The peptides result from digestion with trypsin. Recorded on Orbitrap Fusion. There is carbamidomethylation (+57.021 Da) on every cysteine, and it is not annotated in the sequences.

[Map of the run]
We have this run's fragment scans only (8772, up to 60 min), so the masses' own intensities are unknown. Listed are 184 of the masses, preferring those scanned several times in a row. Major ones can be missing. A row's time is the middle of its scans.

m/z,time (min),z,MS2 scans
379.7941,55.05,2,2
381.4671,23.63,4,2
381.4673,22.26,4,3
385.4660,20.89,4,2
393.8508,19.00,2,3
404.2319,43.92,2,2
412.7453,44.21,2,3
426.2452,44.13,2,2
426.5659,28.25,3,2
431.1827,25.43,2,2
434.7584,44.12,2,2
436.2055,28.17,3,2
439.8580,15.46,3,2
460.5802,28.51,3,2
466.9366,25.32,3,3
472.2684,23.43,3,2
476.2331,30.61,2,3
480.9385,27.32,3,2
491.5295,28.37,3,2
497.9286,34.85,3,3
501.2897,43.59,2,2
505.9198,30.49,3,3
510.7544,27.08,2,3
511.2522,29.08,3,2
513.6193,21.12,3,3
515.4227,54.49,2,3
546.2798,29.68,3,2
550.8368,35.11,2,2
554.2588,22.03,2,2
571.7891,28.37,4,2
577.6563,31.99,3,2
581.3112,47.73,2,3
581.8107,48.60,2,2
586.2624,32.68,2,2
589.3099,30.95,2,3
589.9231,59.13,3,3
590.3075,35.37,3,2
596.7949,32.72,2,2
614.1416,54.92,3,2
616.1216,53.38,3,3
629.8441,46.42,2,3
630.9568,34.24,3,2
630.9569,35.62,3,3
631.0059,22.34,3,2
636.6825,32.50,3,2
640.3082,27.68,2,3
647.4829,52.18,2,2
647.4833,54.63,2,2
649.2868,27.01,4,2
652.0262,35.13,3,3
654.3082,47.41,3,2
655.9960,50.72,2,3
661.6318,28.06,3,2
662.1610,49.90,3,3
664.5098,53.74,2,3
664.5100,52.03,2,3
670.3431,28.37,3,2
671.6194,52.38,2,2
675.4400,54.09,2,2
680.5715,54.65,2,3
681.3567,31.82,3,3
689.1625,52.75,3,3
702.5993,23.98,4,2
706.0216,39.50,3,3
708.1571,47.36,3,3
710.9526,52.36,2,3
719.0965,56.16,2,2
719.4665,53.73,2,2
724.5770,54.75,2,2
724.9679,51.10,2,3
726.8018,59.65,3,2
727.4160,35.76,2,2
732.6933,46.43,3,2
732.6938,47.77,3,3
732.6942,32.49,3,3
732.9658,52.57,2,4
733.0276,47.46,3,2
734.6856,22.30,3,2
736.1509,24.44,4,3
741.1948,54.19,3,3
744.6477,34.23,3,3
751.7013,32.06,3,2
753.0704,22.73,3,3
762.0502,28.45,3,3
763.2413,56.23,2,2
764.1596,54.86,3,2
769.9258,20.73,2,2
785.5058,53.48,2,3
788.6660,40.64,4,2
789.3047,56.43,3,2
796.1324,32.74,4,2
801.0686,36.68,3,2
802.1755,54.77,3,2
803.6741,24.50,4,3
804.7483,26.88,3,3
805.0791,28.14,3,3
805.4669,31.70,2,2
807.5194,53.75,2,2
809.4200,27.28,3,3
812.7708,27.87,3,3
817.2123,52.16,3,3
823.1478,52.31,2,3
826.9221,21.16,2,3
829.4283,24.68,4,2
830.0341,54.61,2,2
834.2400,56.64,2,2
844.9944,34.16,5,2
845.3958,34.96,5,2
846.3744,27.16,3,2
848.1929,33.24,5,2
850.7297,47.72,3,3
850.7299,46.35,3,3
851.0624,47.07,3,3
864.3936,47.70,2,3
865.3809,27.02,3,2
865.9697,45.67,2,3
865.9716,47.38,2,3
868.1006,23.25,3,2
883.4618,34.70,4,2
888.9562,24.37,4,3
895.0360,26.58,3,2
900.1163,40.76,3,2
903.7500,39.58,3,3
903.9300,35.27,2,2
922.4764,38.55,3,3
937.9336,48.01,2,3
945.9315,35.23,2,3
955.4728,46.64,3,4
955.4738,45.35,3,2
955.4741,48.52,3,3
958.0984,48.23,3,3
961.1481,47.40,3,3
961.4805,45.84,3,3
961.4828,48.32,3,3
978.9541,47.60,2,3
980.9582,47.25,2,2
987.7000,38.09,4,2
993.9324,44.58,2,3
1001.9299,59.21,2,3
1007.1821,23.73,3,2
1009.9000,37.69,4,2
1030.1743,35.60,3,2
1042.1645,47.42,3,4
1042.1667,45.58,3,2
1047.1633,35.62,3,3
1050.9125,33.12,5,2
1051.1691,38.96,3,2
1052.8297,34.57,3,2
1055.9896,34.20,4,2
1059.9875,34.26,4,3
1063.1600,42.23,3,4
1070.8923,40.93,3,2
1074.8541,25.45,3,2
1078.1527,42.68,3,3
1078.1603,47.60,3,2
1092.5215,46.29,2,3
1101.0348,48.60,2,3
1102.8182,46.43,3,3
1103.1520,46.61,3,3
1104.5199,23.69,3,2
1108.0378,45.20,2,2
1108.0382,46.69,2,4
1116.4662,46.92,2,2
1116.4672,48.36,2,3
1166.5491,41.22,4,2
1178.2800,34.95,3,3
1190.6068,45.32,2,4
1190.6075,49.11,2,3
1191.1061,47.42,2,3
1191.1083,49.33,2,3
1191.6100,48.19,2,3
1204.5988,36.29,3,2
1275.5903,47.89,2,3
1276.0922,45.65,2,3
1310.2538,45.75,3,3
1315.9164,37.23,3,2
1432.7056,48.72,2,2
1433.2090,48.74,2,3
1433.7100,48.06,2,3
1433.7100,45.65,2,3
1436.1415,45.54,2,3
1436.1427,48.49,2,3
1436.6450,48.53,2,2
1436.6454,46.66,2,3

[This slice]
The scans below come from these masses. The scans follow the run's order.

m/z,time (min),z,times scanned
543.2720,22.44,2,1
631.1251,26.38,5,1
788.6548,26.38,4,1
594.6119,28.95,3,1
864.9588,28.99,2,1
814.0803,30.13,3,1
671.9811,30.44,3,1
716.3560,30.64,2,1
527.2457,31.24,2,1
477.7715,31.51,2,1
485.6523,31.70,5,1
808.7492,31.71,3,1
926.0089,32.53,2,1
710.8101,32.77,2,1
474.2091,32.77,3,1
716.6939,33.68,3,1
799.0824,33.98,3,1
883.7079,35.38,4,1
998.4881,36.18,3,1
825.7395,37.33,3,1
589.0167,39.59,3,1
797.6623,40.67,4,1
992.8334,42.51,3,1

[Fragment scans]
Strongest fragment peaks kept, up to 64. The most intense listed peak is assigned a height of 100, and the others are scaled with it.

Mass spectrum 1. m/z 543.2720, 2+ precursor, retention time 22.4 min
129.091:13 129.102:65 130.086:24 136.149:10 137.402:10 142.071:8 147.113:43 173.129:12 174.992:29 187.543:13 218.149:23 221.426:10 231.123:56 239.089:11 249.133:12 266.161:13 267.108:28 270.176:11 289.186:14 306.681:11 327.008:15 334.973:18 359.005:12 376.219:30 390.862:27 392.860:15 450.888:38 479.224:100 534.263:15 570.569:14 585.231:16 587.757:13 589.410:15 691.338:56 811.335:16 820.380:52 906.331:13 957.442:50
Best hit: KHEWESAAK (99%)
Peak annotations: 479.224 (y8++), 129.102 (y1-H2O), 691.338 (y6), 820.380 (y7), 957.442 (y8), 147.113 (y1), 376.219 (y4), 267.108 (int. HE), 130.086 (y1-NH3), 218.149 (y2), 534.263 (p-H2O++), 289.186 (y3), 266.161 (b2), 249.133 (b2-NH3)

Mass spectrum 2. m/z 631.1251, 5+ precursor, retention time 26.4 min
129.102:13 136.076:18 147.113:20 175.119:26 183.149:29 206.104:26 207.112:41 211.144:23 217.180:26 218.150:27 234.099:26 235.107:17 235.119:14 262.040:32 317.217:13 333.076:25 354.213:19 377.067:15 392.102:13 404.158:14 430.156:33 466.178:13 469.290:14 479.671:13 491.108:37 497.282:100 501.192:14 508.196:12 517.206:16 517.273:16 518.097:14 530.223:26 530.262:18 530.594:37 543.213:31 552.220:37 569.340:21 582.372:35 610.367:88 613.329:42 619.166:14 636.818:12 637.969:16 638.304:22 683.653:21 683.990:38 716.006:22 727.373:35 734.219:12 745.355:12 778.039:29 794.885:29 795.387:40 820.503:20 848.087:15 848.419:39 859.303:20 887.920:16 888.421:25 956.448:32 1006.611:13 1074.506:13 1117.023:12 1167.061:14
Best hit: RPTAAIPIVSPHHADSRPANSSEKDNIDR (90%)
Peak annotations: 497.282 (b5), 610.367 (b6), 795.387 (y14++ 13C), 848.419 (y23+++ 13C), 683.990 (y18+++ 13C), 582.372 (a6), 956.448 (y17++), 778.039 (y21+++), 794.885 (y14++), 175.119 (y1), 888.421 (y16++ 13C), 638.304 (y17+++ 13C), 716.006 (y19+++), 683.653 (y18+++), 820.503 (b8), 354.213 (b7++), 530.262 (y14+++), 887.920 (y16++), 637.969 (y17+++), 517.273 (y4), 848.087 (y23+++), 469.290 (a5), 1006.611 (b10), 1117.023 (y20++)

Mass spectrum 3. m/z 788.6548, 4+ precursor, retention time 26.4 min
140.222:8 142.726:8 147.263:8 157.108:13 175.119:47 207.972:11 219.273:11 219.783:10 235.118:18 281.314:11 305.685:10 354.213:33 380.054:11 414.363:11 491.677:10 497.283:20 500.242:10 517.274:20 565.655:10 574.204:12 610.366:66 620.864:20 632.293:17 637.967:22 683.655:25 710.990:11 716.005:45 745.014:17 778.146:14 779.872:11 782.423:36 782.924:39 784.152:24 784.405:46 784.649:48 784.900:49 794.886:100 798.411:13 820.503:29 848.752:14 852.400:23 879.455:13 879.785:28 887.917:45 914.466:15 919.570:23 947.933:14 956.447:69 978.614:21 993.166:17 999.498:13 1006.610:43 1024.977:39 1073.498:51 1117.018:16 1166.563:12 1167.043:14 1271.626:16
Same neutral mass as scan 2, at another charge and at about the same time. The peaks in common include that scan's y4, y14++, y16++, y17++, y17+++, y18+++, y19+++ and y20++.
Best hit: RPTAAIPIVSPHHADSRPANSSEKDNIDR (99%)
Peak annotations: 794.886 (y14++), 956.447 (y17++), 610.366 (b6), 1073.498 (y19++), 784.900 (p-NH3++++ 13C2), 784.649 (p-NH3++++ 13C), 175.119 (y1), 784.405 (p-NH3++++), 887.917 (y16++), 716.005 (y19+++), 1006.610 (b10), 1024.977 (y18++), 782.924 (b15++ 13C), 782.423 (b15++), 354.213 (b7++), 820.503 (b8), 683.655 (y18+++), 784.152 (p-H2O++++), 852.400 (y15++), 919.570 (b9), 637.967 (y17+++), 978.614 (a10), 620.864 (b12++), 517.274 (y4), 497.283 (b5), 235.118 (int. PH), 632.293 (y5), 745.014 (y20+++), 993.166 (b28+++), 1117.018 (y20++), 1271.626 (y23++), 947.933 (y17-NH3++), 157.108 (y1-H2O), 1166.563 (y21++), 500.242 (y4-NH3), 305.685 (b6++)

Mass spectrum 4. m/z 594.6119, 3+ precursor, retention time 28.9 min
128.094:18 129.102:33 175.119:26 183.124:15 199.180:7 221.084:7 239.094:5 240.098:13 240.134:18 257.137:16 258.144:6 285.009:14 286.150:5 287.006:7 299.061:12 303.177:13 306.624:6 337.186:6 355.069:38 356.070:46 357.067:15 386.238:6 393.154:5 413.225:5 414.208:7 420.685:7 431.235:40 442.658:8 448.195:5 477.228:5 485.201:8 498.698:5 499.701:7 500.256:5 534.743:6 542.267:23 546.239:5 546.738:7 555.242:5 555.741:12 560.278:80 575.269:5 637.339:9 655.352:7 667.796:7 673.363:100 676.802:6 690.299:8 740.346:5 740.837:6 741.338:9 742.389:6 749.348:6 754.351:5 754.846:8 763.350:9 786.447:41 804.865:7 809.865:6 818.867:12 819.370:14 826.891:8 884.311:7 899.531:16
Best hit: KEKEEADLLLEQQR, carrying an iron(III) ion in place of three protons (+52.911 Da) at an undetermined site (90%)
Peak annotations: 673.363 (y5), 560.278 (y4), 786.447 (y6), 431.235 (y3), 175.119 (y1), 542.267 (y4-H2O), 240.134 (b2-H2O), 899.531 (y7), 303.177 (y2), 414.208 (y3-NH3), 667.796 (b11-NH3++), 655.352 (y5-H2O), 546.738 (b9-H2O++ 13C), 386.238 (b3), 337.186 (y5++), 258.144 (b2), 413.225 (y3-H2O), 546.239 (b9-H2O++), 498.698 (b8++), 286.150 (y2-NH3), 555.242 (b9++)

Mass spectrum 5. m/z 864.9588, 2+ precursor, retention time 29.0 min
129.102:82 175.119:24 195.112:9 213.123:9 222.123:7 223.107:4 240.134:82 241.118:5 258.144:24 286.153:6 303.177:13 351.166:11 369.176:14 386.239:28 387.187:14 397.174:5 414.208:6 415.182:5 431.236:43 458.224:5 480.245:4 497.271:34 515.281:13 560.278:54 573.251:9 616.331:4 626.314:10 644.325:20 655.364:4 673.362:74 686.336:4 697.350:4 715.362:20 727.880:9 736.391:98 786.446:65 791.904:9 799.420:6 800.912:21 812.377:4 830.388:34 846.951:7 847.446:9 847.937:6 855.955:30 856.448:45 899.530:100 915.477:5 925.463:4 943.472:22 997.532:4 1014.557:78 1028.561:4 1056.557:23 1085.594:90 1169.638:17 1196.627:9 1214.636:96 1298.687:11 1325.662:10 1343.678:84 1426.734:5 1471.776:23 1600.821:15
Against scan 4, the neutral mass is about 52.91 Da lighter. Shared peaks include scan 4's b3, y1, y2, y3, y4, y5, y6 and y7.
Best hit: KEKEEADLLLEQQR (99%)
Peak annotations: 899.530 (y7), 736.391 (y12++), 1214.636 (y10), 1085.594 (y9), 1343.678 (y11), 240.134 (b2-H2O), 1014.557 (y8), 673.362 (y5), 786.446 (y6), 560.278 (y4), 856.448 (p-NH3++), 431.236 (y3), 830.388 (b7), 497.271 (b4-H2O), 855.955 (p-H2O++), 386.239 (b3), 258.144 (b2), 175.119 (y1), 1471.776 (y12), 1056.557 (b9), 943.472 (b8), 800.912 (y13++), 715.362 (b6), 644.325 (b5), 1169.638 (b10), 1600.821 (y13), 387.187 (int. EKE), 369.176 (int. EKE-H2O), 515.281 (b4), 303.177 (y2), 1298.687 (b11), 1325.662 (y11-H2O), 626.314 (b5-H2O), 791.904 (y13-H2O++), 1196.627 (y10-H2O), 727.880 (y12-NH3++), 414.208 (y3-NH3), 286.153 (y2-NH3), 458.224 (int. KEEA), 241.118 (b2-NH3), 1426.734 (b12), 915.477 (a8), 1028.561 (a9), 697.350 (b6-H2O), 812.377 (b7-H2O), 616.331 (a5), 925.463 (b8-H2O), 997.532 (y8-NH3)

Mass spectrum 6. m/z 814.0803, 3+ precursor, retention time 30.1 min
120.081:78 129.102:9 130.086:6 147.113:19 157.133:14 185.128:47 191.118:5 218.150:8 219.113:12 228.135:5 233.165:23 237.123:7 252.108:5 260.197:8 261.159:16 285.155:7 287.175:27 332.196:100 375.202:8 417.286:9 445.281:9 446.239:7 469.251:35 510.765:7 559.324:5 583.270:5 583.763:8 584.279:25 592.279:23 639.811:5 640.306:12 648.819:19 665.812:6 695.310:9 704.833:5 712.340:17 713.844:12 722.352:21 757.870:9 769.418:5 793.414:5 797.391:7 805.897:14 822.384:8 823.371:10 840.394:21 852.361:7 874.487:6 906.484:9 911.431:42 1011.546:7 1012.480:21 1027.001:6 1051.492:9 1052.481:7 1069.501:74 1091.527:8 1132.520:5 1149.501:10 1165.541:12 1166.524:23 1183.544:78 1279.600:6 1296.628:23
Best hit: IIREDAAHNM(ox)YVHGVTEVEIK (90%)
Peak annotations: 584.279 (b10++), 147.113 (y1), 129.102 (y1-H2O), 906.484 (b8), 260.197 (y2), 510.765 (b9++), 1011.546 (y9), 665.812 (b11++), 874.487 (y8), 130.086 (y1-NH3), 769.418 (b7)

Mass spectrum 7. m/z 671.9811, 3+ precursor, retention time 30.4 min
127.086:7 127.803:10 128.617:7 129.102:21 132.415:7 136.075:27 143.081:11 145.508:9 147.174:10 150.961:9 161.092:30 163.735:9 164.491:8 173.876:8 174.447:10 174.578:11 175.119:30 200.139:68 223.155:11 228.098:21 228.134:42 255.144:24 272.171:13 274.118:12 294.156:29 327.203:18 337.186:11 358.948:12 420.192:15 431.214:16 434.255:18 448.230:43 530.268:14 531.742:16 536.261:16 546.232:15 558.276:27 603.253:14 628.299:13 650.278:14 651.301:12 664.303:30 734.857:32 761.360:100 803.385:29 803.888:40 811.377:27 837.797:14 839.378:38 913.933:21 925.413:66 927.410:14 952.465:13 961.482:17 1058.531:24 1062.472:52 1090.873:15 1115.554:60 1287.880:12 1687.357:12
Best hit: TSGYHGVHIHNFTDSWR (99%)
Peak annotations: 925.413 (y7), 1062.472 (y8), 448.230 (y3), 803.888 (y13++ 13C), 839.378 (b8), 734.857 (y12++), 175.119 (y1), 161.092 (a2), 664.303 (y5), 803.385 (y13++), 294.156 (int. HGV), 811.377 (y6), 136.075 (immonium Y), 228.098 (b3-H2O), 531.742 (y8++), 431.214 (int. HGVH), 536.261 (b10-H2O++), 546.232 (b5), 420.192 (b8++), 603.253 (b6), 952.465 (b9)

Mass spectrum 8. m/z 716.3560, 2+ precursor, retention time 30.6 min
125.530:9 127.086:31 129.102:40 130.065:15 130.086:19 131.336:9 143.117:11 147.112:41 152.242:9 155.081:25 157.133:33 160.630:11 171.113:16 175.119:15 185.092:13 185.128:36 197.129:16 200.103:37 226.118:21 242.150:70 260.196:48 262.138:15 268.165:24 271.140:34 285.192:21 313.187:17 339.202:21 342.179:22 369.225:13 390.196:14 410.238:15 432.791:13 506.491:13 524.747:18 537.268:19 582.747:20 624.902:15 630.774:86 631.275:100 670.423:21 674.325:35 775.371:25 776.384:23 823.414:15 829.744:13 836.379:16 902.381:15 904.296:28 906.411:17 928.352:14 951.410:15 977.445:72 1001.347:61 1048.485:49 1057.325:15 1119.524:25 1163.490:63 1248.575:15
Best hit: LAGAAAAMTHFQDK (99%)
Peak annotations: 977.445 (y8), 242.150 (b3), 1048.485 (y9), 147.112 (y1), 129.102 (y1-H2O), 200.103 (int. AGA), 185.128 (b2), 674.325 (y5), 271.140 (int. AGAA), 157.133 (a2), 1119.524 (y10), 775.371 (y6), 285.192 (a4), 130.086 (y1-NH3), 537.268 (y4), 524.747 (y9++), 313.187 (b4), 906.411 (y7), 262.138 (y2), 390.196 (y3)

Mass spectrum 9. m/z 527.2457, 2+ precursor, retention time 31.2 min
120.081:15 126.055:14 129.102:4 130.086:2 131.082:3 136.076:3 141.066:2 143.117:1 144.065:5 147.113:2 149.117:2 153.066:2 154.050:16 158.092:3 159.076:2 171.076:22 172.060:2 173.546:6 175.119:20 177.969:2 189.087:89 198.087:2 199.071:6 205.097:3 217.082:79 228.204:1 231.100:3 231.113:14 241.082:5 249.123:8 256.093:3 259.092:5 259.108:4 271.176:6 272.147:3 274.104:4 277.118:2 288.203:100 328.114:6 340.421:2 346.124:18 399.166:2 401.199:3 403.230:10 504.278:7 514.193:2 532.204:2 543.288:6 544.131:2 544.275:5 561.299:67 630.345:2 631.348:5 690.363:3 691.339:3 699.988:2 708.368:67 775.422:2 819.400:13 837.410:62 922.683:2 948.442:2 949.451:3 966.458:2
Best hit: SEEFGTDLR (99%)
Peak annotations: 288.203 (y2), 189.087 (a2), 217.082 (b2), 708.368 (y6), 561.299 (y5), 837.410 (y7), 175.119 (y1), 346.124 (b3), 120.081 (immonium F), 819.400 (y7-H2O), 403.230 (y3), 249.123 (int. EF-CO), 504.278 (y4), 271.176 (y2-NH3), 328.114 (b3-H2O), 199.071 (b2-H2O), 543.288 (y5-H2O), 259.092 (int. EE), 241.082 (int. EE-H2O), 544.275 (y5-NH3), 259.108 (int. EF-H2O), 274.104 (int. GTD), 131.082 (int. GT-CO), 272.147 (y5-H2O++), 256.093 (int. GTD-H2O), 158.092 (y1-NH3), 205.097 (int. FG), 690.363 (y6-H2O), 691.339 (y6-NH3), 948.442 (y8-H2O), 966.458 (y8), 159.076 (int. GT), 532.204 (b5-H2O), 277.118 (int. EF), 141.066 (int. GT-H2O)

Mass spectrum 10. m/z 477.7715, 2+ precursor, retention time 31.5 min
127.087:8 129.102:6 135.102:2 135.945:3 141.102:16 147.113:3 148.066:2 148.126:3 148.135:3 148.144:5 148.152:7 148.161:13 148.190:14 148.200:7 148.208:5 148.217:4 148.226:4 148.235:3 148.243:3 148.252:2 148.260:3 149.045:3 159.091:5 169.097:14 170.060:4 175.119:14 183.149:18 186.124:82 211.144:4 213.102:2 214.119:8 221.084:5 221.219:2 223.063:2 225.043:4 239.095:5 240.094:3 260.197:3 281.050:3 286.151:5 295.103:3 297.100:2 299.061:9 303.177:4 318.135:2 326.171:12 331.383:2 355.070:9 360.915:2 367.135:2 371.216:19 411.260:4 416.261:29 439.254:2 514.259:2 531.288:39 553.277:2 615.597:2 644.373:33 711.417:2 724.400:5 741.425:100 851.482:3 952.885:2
Best hit: NVPLDIQR (99%)
Peak annotations: 741.425 (y6), 186.124 (a2), 531.288 (y4), 644.373 (y5), 416.261 (y3), 371.216 (y6++), 183.149 (int. PL-CO), 175.119 (y1), 326.171 (int. PLD), 214.119 (b2), 286.151 (y2-NH3), 724.400 (y6-NH3), 211.144 (int. PL), 303.177 (y2), 514.259 (y4-NH3), 439.254 (int. PLDI)

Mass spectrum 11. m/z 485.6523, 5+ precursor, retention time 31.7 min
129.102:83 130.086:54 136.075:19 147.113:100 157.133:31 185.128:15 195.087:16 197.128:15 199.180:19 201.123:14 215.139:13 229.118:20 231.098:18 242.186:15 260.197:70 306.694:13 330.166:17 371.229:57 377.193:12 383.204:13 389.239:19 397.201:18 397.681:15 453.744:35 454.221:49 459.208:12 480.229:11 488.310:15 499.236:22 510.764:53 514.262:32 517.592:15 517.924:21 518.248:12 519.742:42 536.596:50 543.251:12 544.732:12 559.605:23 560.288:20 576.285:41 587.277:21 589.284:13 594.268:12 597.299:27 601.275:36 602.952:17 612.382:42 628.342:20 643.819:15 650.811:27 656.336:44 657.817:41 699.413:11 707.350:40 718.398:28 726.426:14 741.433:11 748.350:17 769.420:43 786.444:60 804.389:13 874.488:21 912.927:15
Against scan 6, the neutral mass is about 15.99 Da lighter. The peaks in common include scan 6's b7, b9++, y1, y2 and y8. Shifted by that mass, divided by the ion's charge: that scan's b10++ to 576.285, b11++ to 657.817.
Best hit: IIREDAAHNMYVHGVTEVEIK (99%)
Peak annotations: 147.113 (y1), 129.102 (y1-H2O), 260.197 (y2), 371.229 (y3-H2O), 130.086 (y1-NH3), 510.764 (b9++), 536.596 (b14+++), 769.420 (b7), 657.817 (b11++), 576.285 (b10++), 707.350 (b12++), 453.744 (b8++), 514.262 (int. IRED), 718.398 (y6), 517.924 (b13+++ 13C), 874.488 (y8), 628.342 (y11-H2O++), 229.118 (int. EV), 389.239 (y3), 199.180 (a2), 136.075 (immonium Y), 231.098 (int. TE), 330.166 (int. VTE), 195.087 (int. HG), 242.186 (y2-H2O), 488.310 (y4), 517.592 (b13+++), 201.123 (int. VT), 804.389 (b14++), 459.208 (int. TEVE)

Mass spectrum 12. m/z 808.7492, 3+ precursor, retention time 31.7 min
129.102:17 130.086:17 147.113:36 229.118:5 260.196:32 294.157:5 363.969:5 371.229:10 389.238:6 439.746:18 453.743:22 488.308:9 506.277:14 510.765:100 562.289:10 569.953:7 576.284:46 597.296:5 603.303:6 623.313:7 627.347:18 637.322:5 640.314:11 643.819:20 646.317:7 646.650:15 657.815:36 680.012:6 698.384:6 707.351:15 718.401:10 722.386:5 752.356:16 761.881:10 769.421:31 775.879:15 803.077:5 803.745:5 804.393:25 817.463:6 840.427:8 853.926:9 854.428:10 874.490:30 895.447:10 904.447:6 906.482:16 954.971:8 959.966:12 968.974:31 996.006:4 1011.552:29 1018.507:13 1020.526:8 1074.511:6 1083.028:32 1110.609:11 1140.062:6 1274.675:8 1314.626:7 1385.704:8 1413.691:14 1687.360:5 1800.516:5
Same neutral mass as scan 11, at another charge and at about the same time. The peaks in common include scan 11's b12++, b14++, y1, y2, y3, y4, y6 and y8.
Best hit: IIREDAAHNMYVHGVTEVEIK (99%)
Peak annotations: 510.765 (b9++), 576.284 (b10++), 147.113 (y1), 657.815 (b11++), 260.196 (y2), 1083.028 (b19++), 769.421 (b7), 968.974 (b17++), 874.490 (y8), 1011.552 (y9), 804.393 (b14++), 453.743 (b8++), 627.347 (b5), 129.102 (y1-H2O), 130.086 (y1-NH3), 906.482 (b8), 707.351 (b12++), 775.879 (b13++), 506.277 (y9++), 1413.691 (b12), 1018.507 (b18++), 959.966 (b17-H2O++), 1110.609 (y10), 895.447 (b16-H2O++), 854.428 (b15++ 13C), 371.229 (y3-H2O), 718.401 (y6), 488.308 (y4), 853.926 (b15++), 1385.704 (a12), 1020.526 (b9), 1314.626 (b11), 698.384 (b6), 817.463 (y7), 1074.511 (b19-NH3++), 904.447 (b16++), 389.238 (y3), 229.118 (int. EV), 803.077 (p-NH3+++), 294.157 (int. VHG)

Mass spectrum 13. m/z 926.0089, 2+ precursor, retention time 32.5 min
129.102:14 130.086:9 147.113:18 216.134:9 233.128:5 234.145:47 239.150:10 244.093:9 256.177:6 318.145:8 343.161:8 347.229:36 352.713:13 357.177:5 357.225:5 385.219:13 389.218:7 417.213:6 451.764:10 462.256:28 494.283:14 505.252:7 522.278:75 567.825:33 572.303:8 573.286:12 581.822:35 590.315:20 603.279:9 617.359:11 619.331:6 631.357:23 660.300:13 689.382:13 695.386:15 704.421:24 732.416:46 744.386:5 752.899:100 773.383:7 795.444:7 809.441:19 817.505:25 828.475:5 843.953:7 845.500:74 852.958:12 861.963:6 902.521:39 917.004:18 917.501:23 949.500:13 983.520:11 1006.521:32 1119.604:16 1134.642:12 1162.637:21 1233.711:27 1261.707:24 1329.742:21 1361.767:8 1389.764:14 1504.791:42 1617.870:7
Best hit: VREHPILGPYVQDLSK (99%)
Peak annotations: 752.899 (b13++), 522.278 (b4), 845.500 (b7), 234.145 (y2), 732.416 (b6), 1504.791 (b13), 902.521 (b8), 347.229 (y3), 581.822 (b10++), 1006.521 (y9), 462.256 (y4), 1233.711 (a11), 817.505 (a7), 704.421 (a6), 1261.707 (b11), 917.501 (p-NH3++), 631.357 (b11++), 1329.742 (y12), 1162.637 (b10), 590.315 (y5), 809.441 (b14++), 917.004 (p-H2O++), 147.113 (y1), 1119.604 (y10), 695.386 (b12++), 129.102 (y1-H2O), 494.283 (a4), 1389.764 (b12), 949.500 (y8), 385.219 (b3), 689.382 (y6), 1134.642 (a10), 852.958 (b15++), 573.286 (y5-NH3), 451.764 (b8++), 239.150 (b2-NH3), 216.134 (y2-H2O), 244.093 (int. QD), 603.279 (int. PYVQD), 130.086 (y1-NH3), 572.303 (y5-H2O), 343.161 (int. VQD), 318.145 (int. GPY), 1361.767 (a12), 843.953 (b15-H2O++), 505.252 (b4-NH3), 1617.870 (b14), 256.177 (b2), 417.213 (int. GPYV), 619.331 (b5), 744.386 (b13-NH3++), 828.475 (b7-NH3), 357.225 (a3), 357.177 (int. QDL)

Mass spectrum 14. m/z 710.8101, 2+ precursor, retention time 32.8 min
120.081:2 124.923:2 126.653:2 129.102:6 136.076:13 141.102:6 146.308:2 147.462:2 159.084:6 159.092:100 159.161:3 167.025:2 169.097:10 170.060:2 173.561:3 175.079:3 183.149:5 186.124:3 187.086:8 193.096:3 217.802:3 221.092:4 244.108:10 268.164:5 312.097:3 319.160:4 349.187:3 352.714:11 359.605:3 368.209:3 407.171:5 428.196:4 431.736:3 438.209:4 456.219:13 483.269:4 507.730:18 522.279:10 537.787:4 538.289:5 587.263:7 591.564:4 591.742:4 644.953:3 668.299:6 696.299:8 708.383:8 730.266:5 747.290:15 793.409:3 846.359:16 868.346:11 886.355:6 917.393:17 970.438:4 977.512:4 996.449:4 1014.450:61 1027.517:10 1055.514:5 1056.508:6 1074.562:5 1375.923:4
Best hit: YGWPAVCMHGDK (99%)
Peak annotations: 159.092 (immonium W), 1014.450 (y9), 507.730 (y9++), 917.393 (y8), 846.359 (y7), 747.290 (y6), 136.076 (immonium Y), 456.219 (y4), 169.097 (int. PA), 244.108 (int. GW), 696.299 (int. PAVCMH), 587.263 (y5), 129.102 (y1-H2O), 141.102 (int. PA-CO), 268.164 (int. PAV), 407.171 (b3), 730.266 (y6-NH3), 428.196 (int. PAVC), 319.160 (y3), 438.209 (y4-H2O), 221.092 (b2), 193.096 (a2)

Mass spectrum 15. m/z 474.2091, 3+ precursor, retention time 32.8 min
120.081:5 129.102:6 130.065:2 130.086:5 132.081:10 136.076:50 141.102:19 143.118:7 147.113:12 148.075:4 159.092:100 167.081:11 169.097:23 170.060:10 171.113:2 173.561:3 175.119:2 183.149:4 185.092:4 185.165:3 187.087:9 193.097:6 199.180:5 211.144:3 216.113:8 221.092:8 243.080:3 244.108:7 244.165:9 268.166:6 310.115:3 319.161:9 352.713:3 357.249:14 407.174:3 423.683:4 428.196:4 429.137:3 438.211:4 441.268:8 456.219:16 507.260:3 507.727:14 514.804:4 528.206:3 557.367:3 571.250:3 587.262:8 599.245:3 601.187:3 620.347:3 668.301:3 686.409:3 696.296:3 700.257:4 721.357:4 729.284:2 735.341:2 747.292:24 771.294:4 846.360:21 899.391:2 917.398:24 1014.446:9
Same neutral mass as scan 14, in a different charge state and at about the same time. Shared peaks include scan 14's y3, y4, y5, y6, y7, y8, y9 and y9++.
Best hit: YGWPAVCMHGDK (99%)
Peak annotations: 159.092 (immonium W), 136.076 (immonium Y), 917.398 (y8), 747.292 (y6), 169.097 (int. PA), 846.360 (y7), 141.102 (int. PA-CO), 456.219 (y4), 507.727 (y9++), 147.113 (y1), 319.161 (y3), 1014.446 (y9), 221.092 (b2), 587.262 (y5), 216.113 (int. GW-CO), 244.108 (int. GW), 143.118 (int. AV-CO), 268.166 (int. PAV), 129.102 (y1-H2O), 193.097 (a2), 130.086 (y1-NH3), 438.211 (y4-H2O), 428.196 (int. PAVC), 423.683 (y7++), 429.137 (int. CMH), 696.296 (int. PAVCMH), 528.206 (int. VCMH), 407.174 (b3), 310.115 (int. HGD), 899.391 (y8-H2O), 171.113 (int. AV), 729.284 (y6-H2O)

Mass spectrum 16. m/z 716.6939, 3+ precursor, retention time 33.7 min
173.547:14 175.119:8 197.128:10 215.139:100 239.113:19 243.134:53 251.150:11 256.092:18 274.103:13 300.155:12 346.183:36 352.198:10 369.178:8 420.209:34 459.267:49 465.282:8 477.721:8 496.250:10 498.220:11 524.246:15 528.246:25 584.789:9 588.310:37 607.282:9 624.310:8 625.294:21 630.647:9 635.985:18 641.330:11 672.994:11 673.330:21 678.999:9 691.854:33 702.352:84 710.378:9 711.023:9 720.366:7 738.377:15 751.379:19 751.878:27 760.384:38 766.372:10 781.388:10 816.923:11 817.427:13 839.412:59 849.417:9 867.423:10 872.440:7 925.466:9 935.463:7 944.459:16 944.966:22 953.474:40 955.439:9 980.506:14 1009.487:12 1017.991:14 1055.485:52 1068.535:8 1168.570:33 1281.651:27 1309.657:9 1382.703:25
Best hit: LEGSELHTLITDHNELGGGR (99%)
Peak annotations: 215.139 (a2), 702.352 (y7), 839.412 (y8), 243.134 (b2), 1055.485 (y10), 459.267 (y5), 953.474 (y18++), 760.384 (y14++), 588.310 (y6), 346.183 (y4), 420.209 (y8++), 1168.570 (y11), 691.854 (y13++), 751.878 (y14-H2O++ 13C), 1281.651 (y12), 1382.703 (y13), 528.246 (y10++), 944.966 (y18-NH3++), 239.113 (int. HT), 751.379 (y14-H2O++), 256.092 (int. EGS-H2O), 635.985 (y18+++), 738.377 (a7), 980.506 (b9), 1017.991 (y19++), 274.103 (int. EGS), 817.427 (y15++ 13C), 300.155 (b3), 1009.487 (y19-NH3++), 251.150 (int. LH), 816.923 (y15++), 641.330 (y12++), 498.220 (b5-H2O), 352.198 (int. LHT), 766.372 (b7), 867.423 (b8), 1309.657 (b12), 584.789 (y11++), 678.999 (y19+++), 849.417 (b8-H2O), 711.023 (p-NH3+++), 465.282 (int. LHTL), 369.178 (b4-H2O), 175.119 (y1), 477.721 (y9++), 872.440 (y16-H2O++)

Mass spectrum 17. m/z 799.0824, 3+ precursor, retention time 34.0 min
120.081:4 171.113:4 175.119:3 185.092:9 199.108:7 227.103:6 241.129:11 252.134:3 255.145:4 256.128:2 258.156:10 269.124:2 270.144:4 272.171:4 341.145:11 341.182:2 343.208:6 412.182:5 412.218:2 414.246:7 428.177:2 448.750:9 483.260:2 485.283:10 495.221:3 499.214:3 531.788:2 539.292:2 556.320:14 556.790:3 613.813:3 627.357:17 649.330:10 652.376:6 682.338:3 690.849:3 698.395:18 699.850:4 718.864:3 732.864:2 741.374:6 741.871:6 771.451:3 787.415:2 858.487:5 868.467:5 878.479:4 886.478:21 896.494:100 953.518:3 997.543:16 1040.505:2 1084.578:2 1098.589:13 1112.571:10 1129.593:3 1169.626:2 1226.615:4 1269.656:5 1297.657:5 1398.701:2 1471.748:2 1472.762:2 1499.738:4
Best hit: TRPPSLFSPENATTPTAAAAAAPR (99%)
Peak annotations: 896.494 (y10), 886.478 (b8), 698.395 (y8), 627.357 (y7), 997.543 (y11), 556.320 (y6), 1098.589 (y12), 241.129 (b2-NH3), 341.145 (int. PEN), 649.330 (b12++), 1112.571 (b10), 258.156 (b2), 485.283 (y5), 448.750 (y10++), 185.092 (int. PS), 414.246 (y4), 199.108 (int. TP), 343.208 (y3), 741.871 (b14-NH3++), 652.376 (b6), 741.374 (b14-H2O++), 227.103 (int. PE), 1297.657 (b12), 868.467 (b8-H2O), 412.182 (int. PENA), 858.487 (a8), 1269.656 (a12), 255.145 (y2-NH3), 171.113 (int. TP-CO), 120.081 (immonium F), 1226.615 (b11), 1499.738 (b14), 272.171 (y2), 878.479 (y10-H2O), 699.850 (b13++), 270.144 (int. PTA), 252.134 (int. PTA-H2O), 690.849 (b13-H2O++), 613.813 (b11++), 556.790 (b10++), 175.119 (y1), 1169.626 (y13), 341.182 (int. PTAA), 1084.578 (a10), 1398.701 (b13), 483.260 (b9-H2O++), 539.292 (b5), 412.218 (int. PTAAA), 428.177 (int. SPEN), 1472.762 (a14 13C), 1471.748 (a14)

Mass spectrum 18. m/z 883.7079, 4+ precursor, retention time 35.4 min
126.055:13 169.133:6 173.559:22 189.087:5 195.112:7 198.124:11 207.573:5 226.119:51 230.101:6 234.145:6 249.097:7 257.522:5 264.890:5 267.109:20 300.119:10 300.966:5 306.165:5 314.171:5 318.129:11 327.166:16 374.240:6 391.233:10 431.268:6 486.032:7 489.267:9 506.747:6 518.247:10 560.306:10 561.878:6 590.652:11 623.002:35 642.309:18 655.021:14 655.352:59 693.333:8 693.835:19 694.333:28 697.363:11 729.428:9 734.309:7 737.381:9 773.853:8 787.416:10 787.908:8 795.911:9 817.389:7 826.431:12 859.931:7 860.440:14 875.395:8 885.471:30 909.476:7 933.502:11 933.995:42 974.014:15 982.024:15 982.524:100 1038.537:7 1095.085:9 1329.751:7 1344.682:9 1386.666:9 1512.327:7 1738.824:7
Best hit: TSELSPQTSVELAPQPPPVTGPIGSGVAHHAN(deam)QVK (85%); or another sequence or form (15%)
Peak annotations: 982.524 (y20++), 655.352 (y20+++), 226.119 (int. PQ), 933.995 (y19++), 623.002 (y19+++), 885.471 (y18++), 642.309 (int. PQTSVE), 327.166 (int. PQT), 974.014 (y20-NH3++), 697.363 (y6), 590.652 (y18+++), 318.129 (b3), 198.124 (int. PQ-CO), 391.233 (int. PPPV), 518.247 (b5), 300.119 (b3-H2O), 560.306 (y5), 787.416 (y16++), 1095.085 (y22++), 489.267 (y4), 817.389 (y7-NH3), 195.112 (int. PP), 374.240 (y3), 189.087 (b2), 314.171 (int. ELA)

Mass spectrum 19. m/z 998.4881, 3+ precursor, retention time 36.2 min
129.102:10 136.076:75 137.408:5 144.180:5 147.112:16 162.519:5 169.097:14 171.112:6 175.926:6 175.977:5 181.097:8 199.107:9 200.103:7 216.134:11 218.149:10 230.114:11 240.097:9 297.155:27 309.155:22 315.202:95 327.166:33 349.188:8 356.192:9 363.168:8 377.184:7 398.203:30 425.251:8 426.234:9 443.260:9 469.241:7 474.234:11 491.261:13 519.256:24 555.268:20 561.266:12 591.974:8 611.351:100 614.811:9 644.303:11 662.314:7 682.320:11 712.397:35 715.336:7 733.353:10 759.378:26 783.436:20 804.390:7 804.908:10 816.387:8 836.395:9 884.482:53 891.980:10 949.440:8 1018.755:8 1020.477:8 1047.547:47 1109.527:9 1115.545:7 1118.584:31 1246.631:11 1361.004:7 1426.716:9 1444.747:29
Best hit: AAYGGVYTATTAATSYPTQAYTATPAQPAK (99%)
Peak annotations: 611.351 (y6), 315.202 (y3), 136.076 (immonium Y), 884.482 (y9), 1047.547 (y10), 712.397 (y7), 327.166 (int. PTQ), 1118.584 (y11), 398.203 (int. PTQA), 1444.747 (y14), 297.155 (int. PAQ), 519.256 (b6), 309.155 (int. PTQ-H2O), 783.436 (y8), 147.112 (y1), 169.097 (int. PA), 491.261 (a6), 561.266 (int. PTQAY), 1246.631 (y12), 682.320 (b7), 230.114 (int. TQ), 129.102 (y1-H2O), 218.149 (y2), 199.107 (int. PT), 836.395 (b9-H2O), 426.234 (y4-NH3), 1109.527 (b12-H2O), 443.260 (y4), 425.251 (y4-H2O), 363.168 (b4), 181.097 (int. PT-H2O), 377.184 (int. YGGV), 662.314 (int. PTQAYT), 200.103 (int. QA), 171.112 (int. PT-CO)

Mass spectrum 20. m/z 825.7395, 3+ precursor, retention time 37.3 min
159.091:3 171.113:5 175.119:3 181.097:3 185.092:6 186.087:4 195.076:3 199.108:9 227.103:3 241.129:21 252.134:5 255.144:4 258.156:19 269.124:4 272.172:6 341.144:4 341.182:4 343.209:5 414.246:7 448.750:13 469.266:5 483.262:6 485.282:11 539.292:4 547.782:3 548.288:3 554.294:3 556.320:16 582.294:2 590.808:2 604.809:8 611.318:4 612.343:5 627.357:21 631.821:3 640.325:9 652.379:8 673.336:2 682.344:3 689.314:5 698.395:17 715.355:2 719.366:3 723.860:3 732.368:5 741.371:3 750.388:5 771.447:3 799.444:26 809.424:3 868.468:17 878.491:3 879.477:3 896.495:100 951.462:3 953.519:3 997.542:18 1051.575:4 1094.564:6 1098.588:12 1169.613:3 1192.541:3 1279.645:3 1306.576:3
Relative to scan 17, this peptide measures about 79.97 Da heavier. The peaks in common include scan 17's y5, y6, y7, y8, y10, y10++, y11 and y12. Shifted by that mass, divided by the ion's charge: scan 17's b10 to 1192.541, b11 to 1306.576, b12++ to 689.314.
Best hit: TRPPSLFS(ph)PENATTPTAAAAAAPR (95%)
Peak annotations: 896.495 (y10), 799.444 (b7), 241.129 (b2-NH3), 627.357 (y7), 258.156 (b2), 997.542 (y11), 698.395 (y8), 868.468 (b8-H3PO4), 556.320 (y6), 448.750 (y10++), 1098.588 (y12), 485.282 (y5), 640.325 (b12-H3PO4++), 199.108 (int. TP), 652.379 (b6), 604.809 (b11-H3PO4++), 414.246 (y4), 483.262 (b9-H3PO4++), 272.172 (y2), 185.092 (int. PS), 1094.564 (b10-H3PO4), 343.209 (y3), 171.113 (int. TP-CO), 689.314 (b12++), 341.144 (int. PEN), 255.144 (y2-NH3), 539.292 (b5), 341.182 (int. PTAA), 186.087 (int. NA), 771.447 (a7), 1279.645 (b12-H3PO4), 181.097 (int. TP-H2O), 741.371 (b14-H3PO4++), 548.288 (b10-H3PO4++ 13C), 175.119 (y1), 547.782 (b10-H3PO4++), 878.491 (y10-H2O), 1306.576 (b11), 1192.541 (b10), 227.103 (int. PE)

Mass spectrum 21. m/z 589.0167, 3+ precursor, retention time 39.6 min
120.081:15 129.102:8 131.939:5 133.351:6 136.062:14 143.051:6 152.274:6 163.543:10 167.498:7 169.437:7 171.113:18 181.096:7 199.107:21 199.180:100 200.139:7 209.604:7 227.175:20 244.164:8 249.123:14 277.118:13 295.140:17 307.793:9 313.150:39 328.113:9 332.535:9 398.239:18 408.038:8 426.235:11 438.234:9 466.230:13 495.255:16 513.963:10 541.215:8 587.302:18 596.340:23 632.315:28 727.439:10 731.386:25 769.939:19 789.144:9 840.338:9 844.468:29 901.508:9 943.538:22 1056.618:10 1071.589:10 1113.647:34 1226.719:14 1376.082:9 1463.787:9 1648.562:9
Best hit: LIPTNLGIVLVHGYQK (99%)
Peak annotations: 199.180 (a2), 313.150 (int. PTN), 1113.647 (y10), 844.468 (y7), 632.315 (y5), 731.386 (y6), 596.340 (int. PTNLGI), 943.538 (y8), 199.107 (int. PT), 227.175 (b2), 769.939 (y14++), 398.239 (int. NLGI), 171.113 (int. LG), 295.140 (int. PTN-H2O), 495.255 (y4), 1226.719 (y11), 426.235 (int. IPTN), 1056.618 (y9), 438.234 (y3), 129.102 (y1-H2O), 181.096 (int. PT-H2O)

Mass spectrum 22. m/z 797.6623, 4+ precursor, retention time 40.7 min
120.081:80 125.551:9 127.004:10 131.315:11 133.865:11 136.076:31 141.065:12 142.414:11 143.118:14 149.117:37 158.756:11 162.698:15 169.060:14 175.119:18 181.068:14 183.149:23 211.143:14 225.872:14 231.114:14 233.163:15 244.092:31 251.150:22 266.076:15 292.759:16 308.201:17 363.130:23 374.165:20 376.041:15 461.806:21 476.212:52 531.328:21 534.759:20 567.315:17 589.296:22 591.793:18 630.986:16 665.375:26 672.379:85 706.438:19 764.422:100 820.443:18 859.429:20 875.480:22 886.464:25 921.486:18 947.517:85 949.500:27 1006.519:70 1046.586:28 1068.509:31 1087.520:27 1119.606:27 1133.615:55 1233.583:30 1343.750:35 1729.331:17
Best hit: LHLQGTDYGTFLANEPSPLSVSTIDDKLR (90%)
Peak annotations: 764.422 (y14++), 947.517 (y8), 672.379 (y12++), 120.081 (immonium F), 1133.615 (y10), 1343.750 (y12), 136.076 (immonium Y), 244.092 (int. NE), 1068.509 (b10-H2O), 1233.583 (b11), 1046.586 (y9), 183.149 (int. PL-CO), 251.150 (b2), 531.328 (y4), 534.759 (b10-H2O++), 921.486 (y17++), 175.119 (y1), 567.315 (y10++), 211.143 (int. PL)

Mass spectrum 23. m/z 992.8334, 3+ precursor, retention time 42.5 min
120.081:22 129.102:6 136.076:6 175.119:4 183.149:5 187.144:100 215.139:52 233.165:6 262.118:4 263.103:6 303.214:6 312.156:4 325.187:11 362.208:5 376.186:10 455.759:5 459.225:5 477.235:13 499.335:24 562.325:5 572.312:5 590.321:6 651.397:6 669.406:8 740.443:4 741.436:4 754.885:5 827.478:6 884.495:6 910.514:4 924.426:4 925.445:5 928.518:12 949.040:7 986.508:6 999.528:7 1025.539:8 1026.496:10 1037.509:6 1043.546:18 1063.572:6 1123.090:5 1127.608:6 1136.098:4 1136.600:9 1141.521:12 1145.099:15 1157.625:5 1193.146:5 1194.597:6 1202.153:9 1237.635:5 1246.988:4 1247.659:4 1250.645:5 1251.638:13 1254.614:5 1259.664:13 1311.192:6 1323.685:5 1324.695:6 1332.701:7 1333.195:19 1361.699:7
Best hit: TLFDLYNDRLPINFLDTSATS(ph)PVRK (90%); or TLFDLYNDRLPINFLDTSAT(ph)SPVRK (5%)
Peak annotations, taking the likeliest candidate: 187.144 (a2), 215.139 (b2), 499.335 (y4), 120.081 (immonium F), 1333.195 (y23-H3PO4++ 13C), 1043.546 (y10-H3PO4), 1145.099 (y20-H3PO4++), 1251.638 (b10), 477.235 (b4), 1141.521 (y10), 928.518 (y9-H3PO4), 325.187 (int. PIN), 1026.496 (y9), 376.186 (int. LFD), 669.406 (y6-H3PO4), 949.040 (y17-H3PO4++), 1332.701 (y23-H3PO4++), 1063.572 (y19-H3PO4++), 590.321 (b5), 827.478 (y8-H3PO4), 129.102 (y1-H2O), 136.076 (immonium Y), 303.214 (y2), 263.103 (int. FD), 459.225 (b4-H2O), 925.445 (y8), 562.325 (a5), 1254.614 (y11), 1250.645 (y21++), 572.312 (b5-H2O), 362.208 (b3), 740.443 (y7-H3PO4), 262.118 (int. NF)

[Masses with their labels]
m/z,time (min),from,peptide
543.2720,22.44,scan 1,KHEWESAAK
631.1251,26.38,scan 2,RPTAAIPIVSPHHADSRPANSSEKDNIDR
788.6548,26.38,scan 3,RPTAAIPIVSPHHADSRPANSSEKDNIDR
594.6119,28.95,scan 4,"KEKEEADLLLEQQR and an iron(III) ion in place of three protons (+52.911 Da), position not fixed by the fragments"
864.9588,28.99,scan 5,KEKEEADLLLEQQR
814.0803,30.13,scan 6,IIREDAAHNM(ox)YVHGVTEVEIK
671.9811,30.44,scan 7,TSGYHGVHIHNFTDSWR
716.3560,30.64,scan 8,LAGAAAAMTHFQDK
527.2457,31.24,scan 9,SEEFGTDLR
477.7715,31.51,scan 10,NVPLDIQR
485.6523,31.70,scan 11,IIREDAAHNMYVHGVTEVEIK
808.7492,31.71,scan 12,IIREDAAHNMYVHGVTEVEIK
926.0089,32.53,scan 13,VREHPILGPYVQDLSK
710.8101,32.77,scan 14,YGWPAVCMHGDK
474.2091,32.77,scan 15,YGWPAVCMHGDK
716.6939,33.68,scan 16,LEGSELHTLITDHNELGGGR
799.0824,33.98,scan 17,TRPPSLFSPENATTPTAAAAAAPR
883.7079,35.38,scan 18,TSELSPQTSVELAPQPPPVTGPIGSGVAHHAN(deam)QVK
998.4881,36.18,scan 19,AAYGGVYTATTAATSYPTQAYTATPAQPAK
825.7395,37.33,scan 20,TRPPSLFS(ph)PENATTPTAAAAAAPR
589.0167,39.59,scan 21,LIPTNLGIVLVHGYQK
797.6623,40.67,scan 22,LHLQGTDYGTFLANEPSPLSVSTIDDKLR
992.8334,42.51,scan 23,TLFDLYNDRLPINFLDTSATS(ph)PVRK (site uncertain)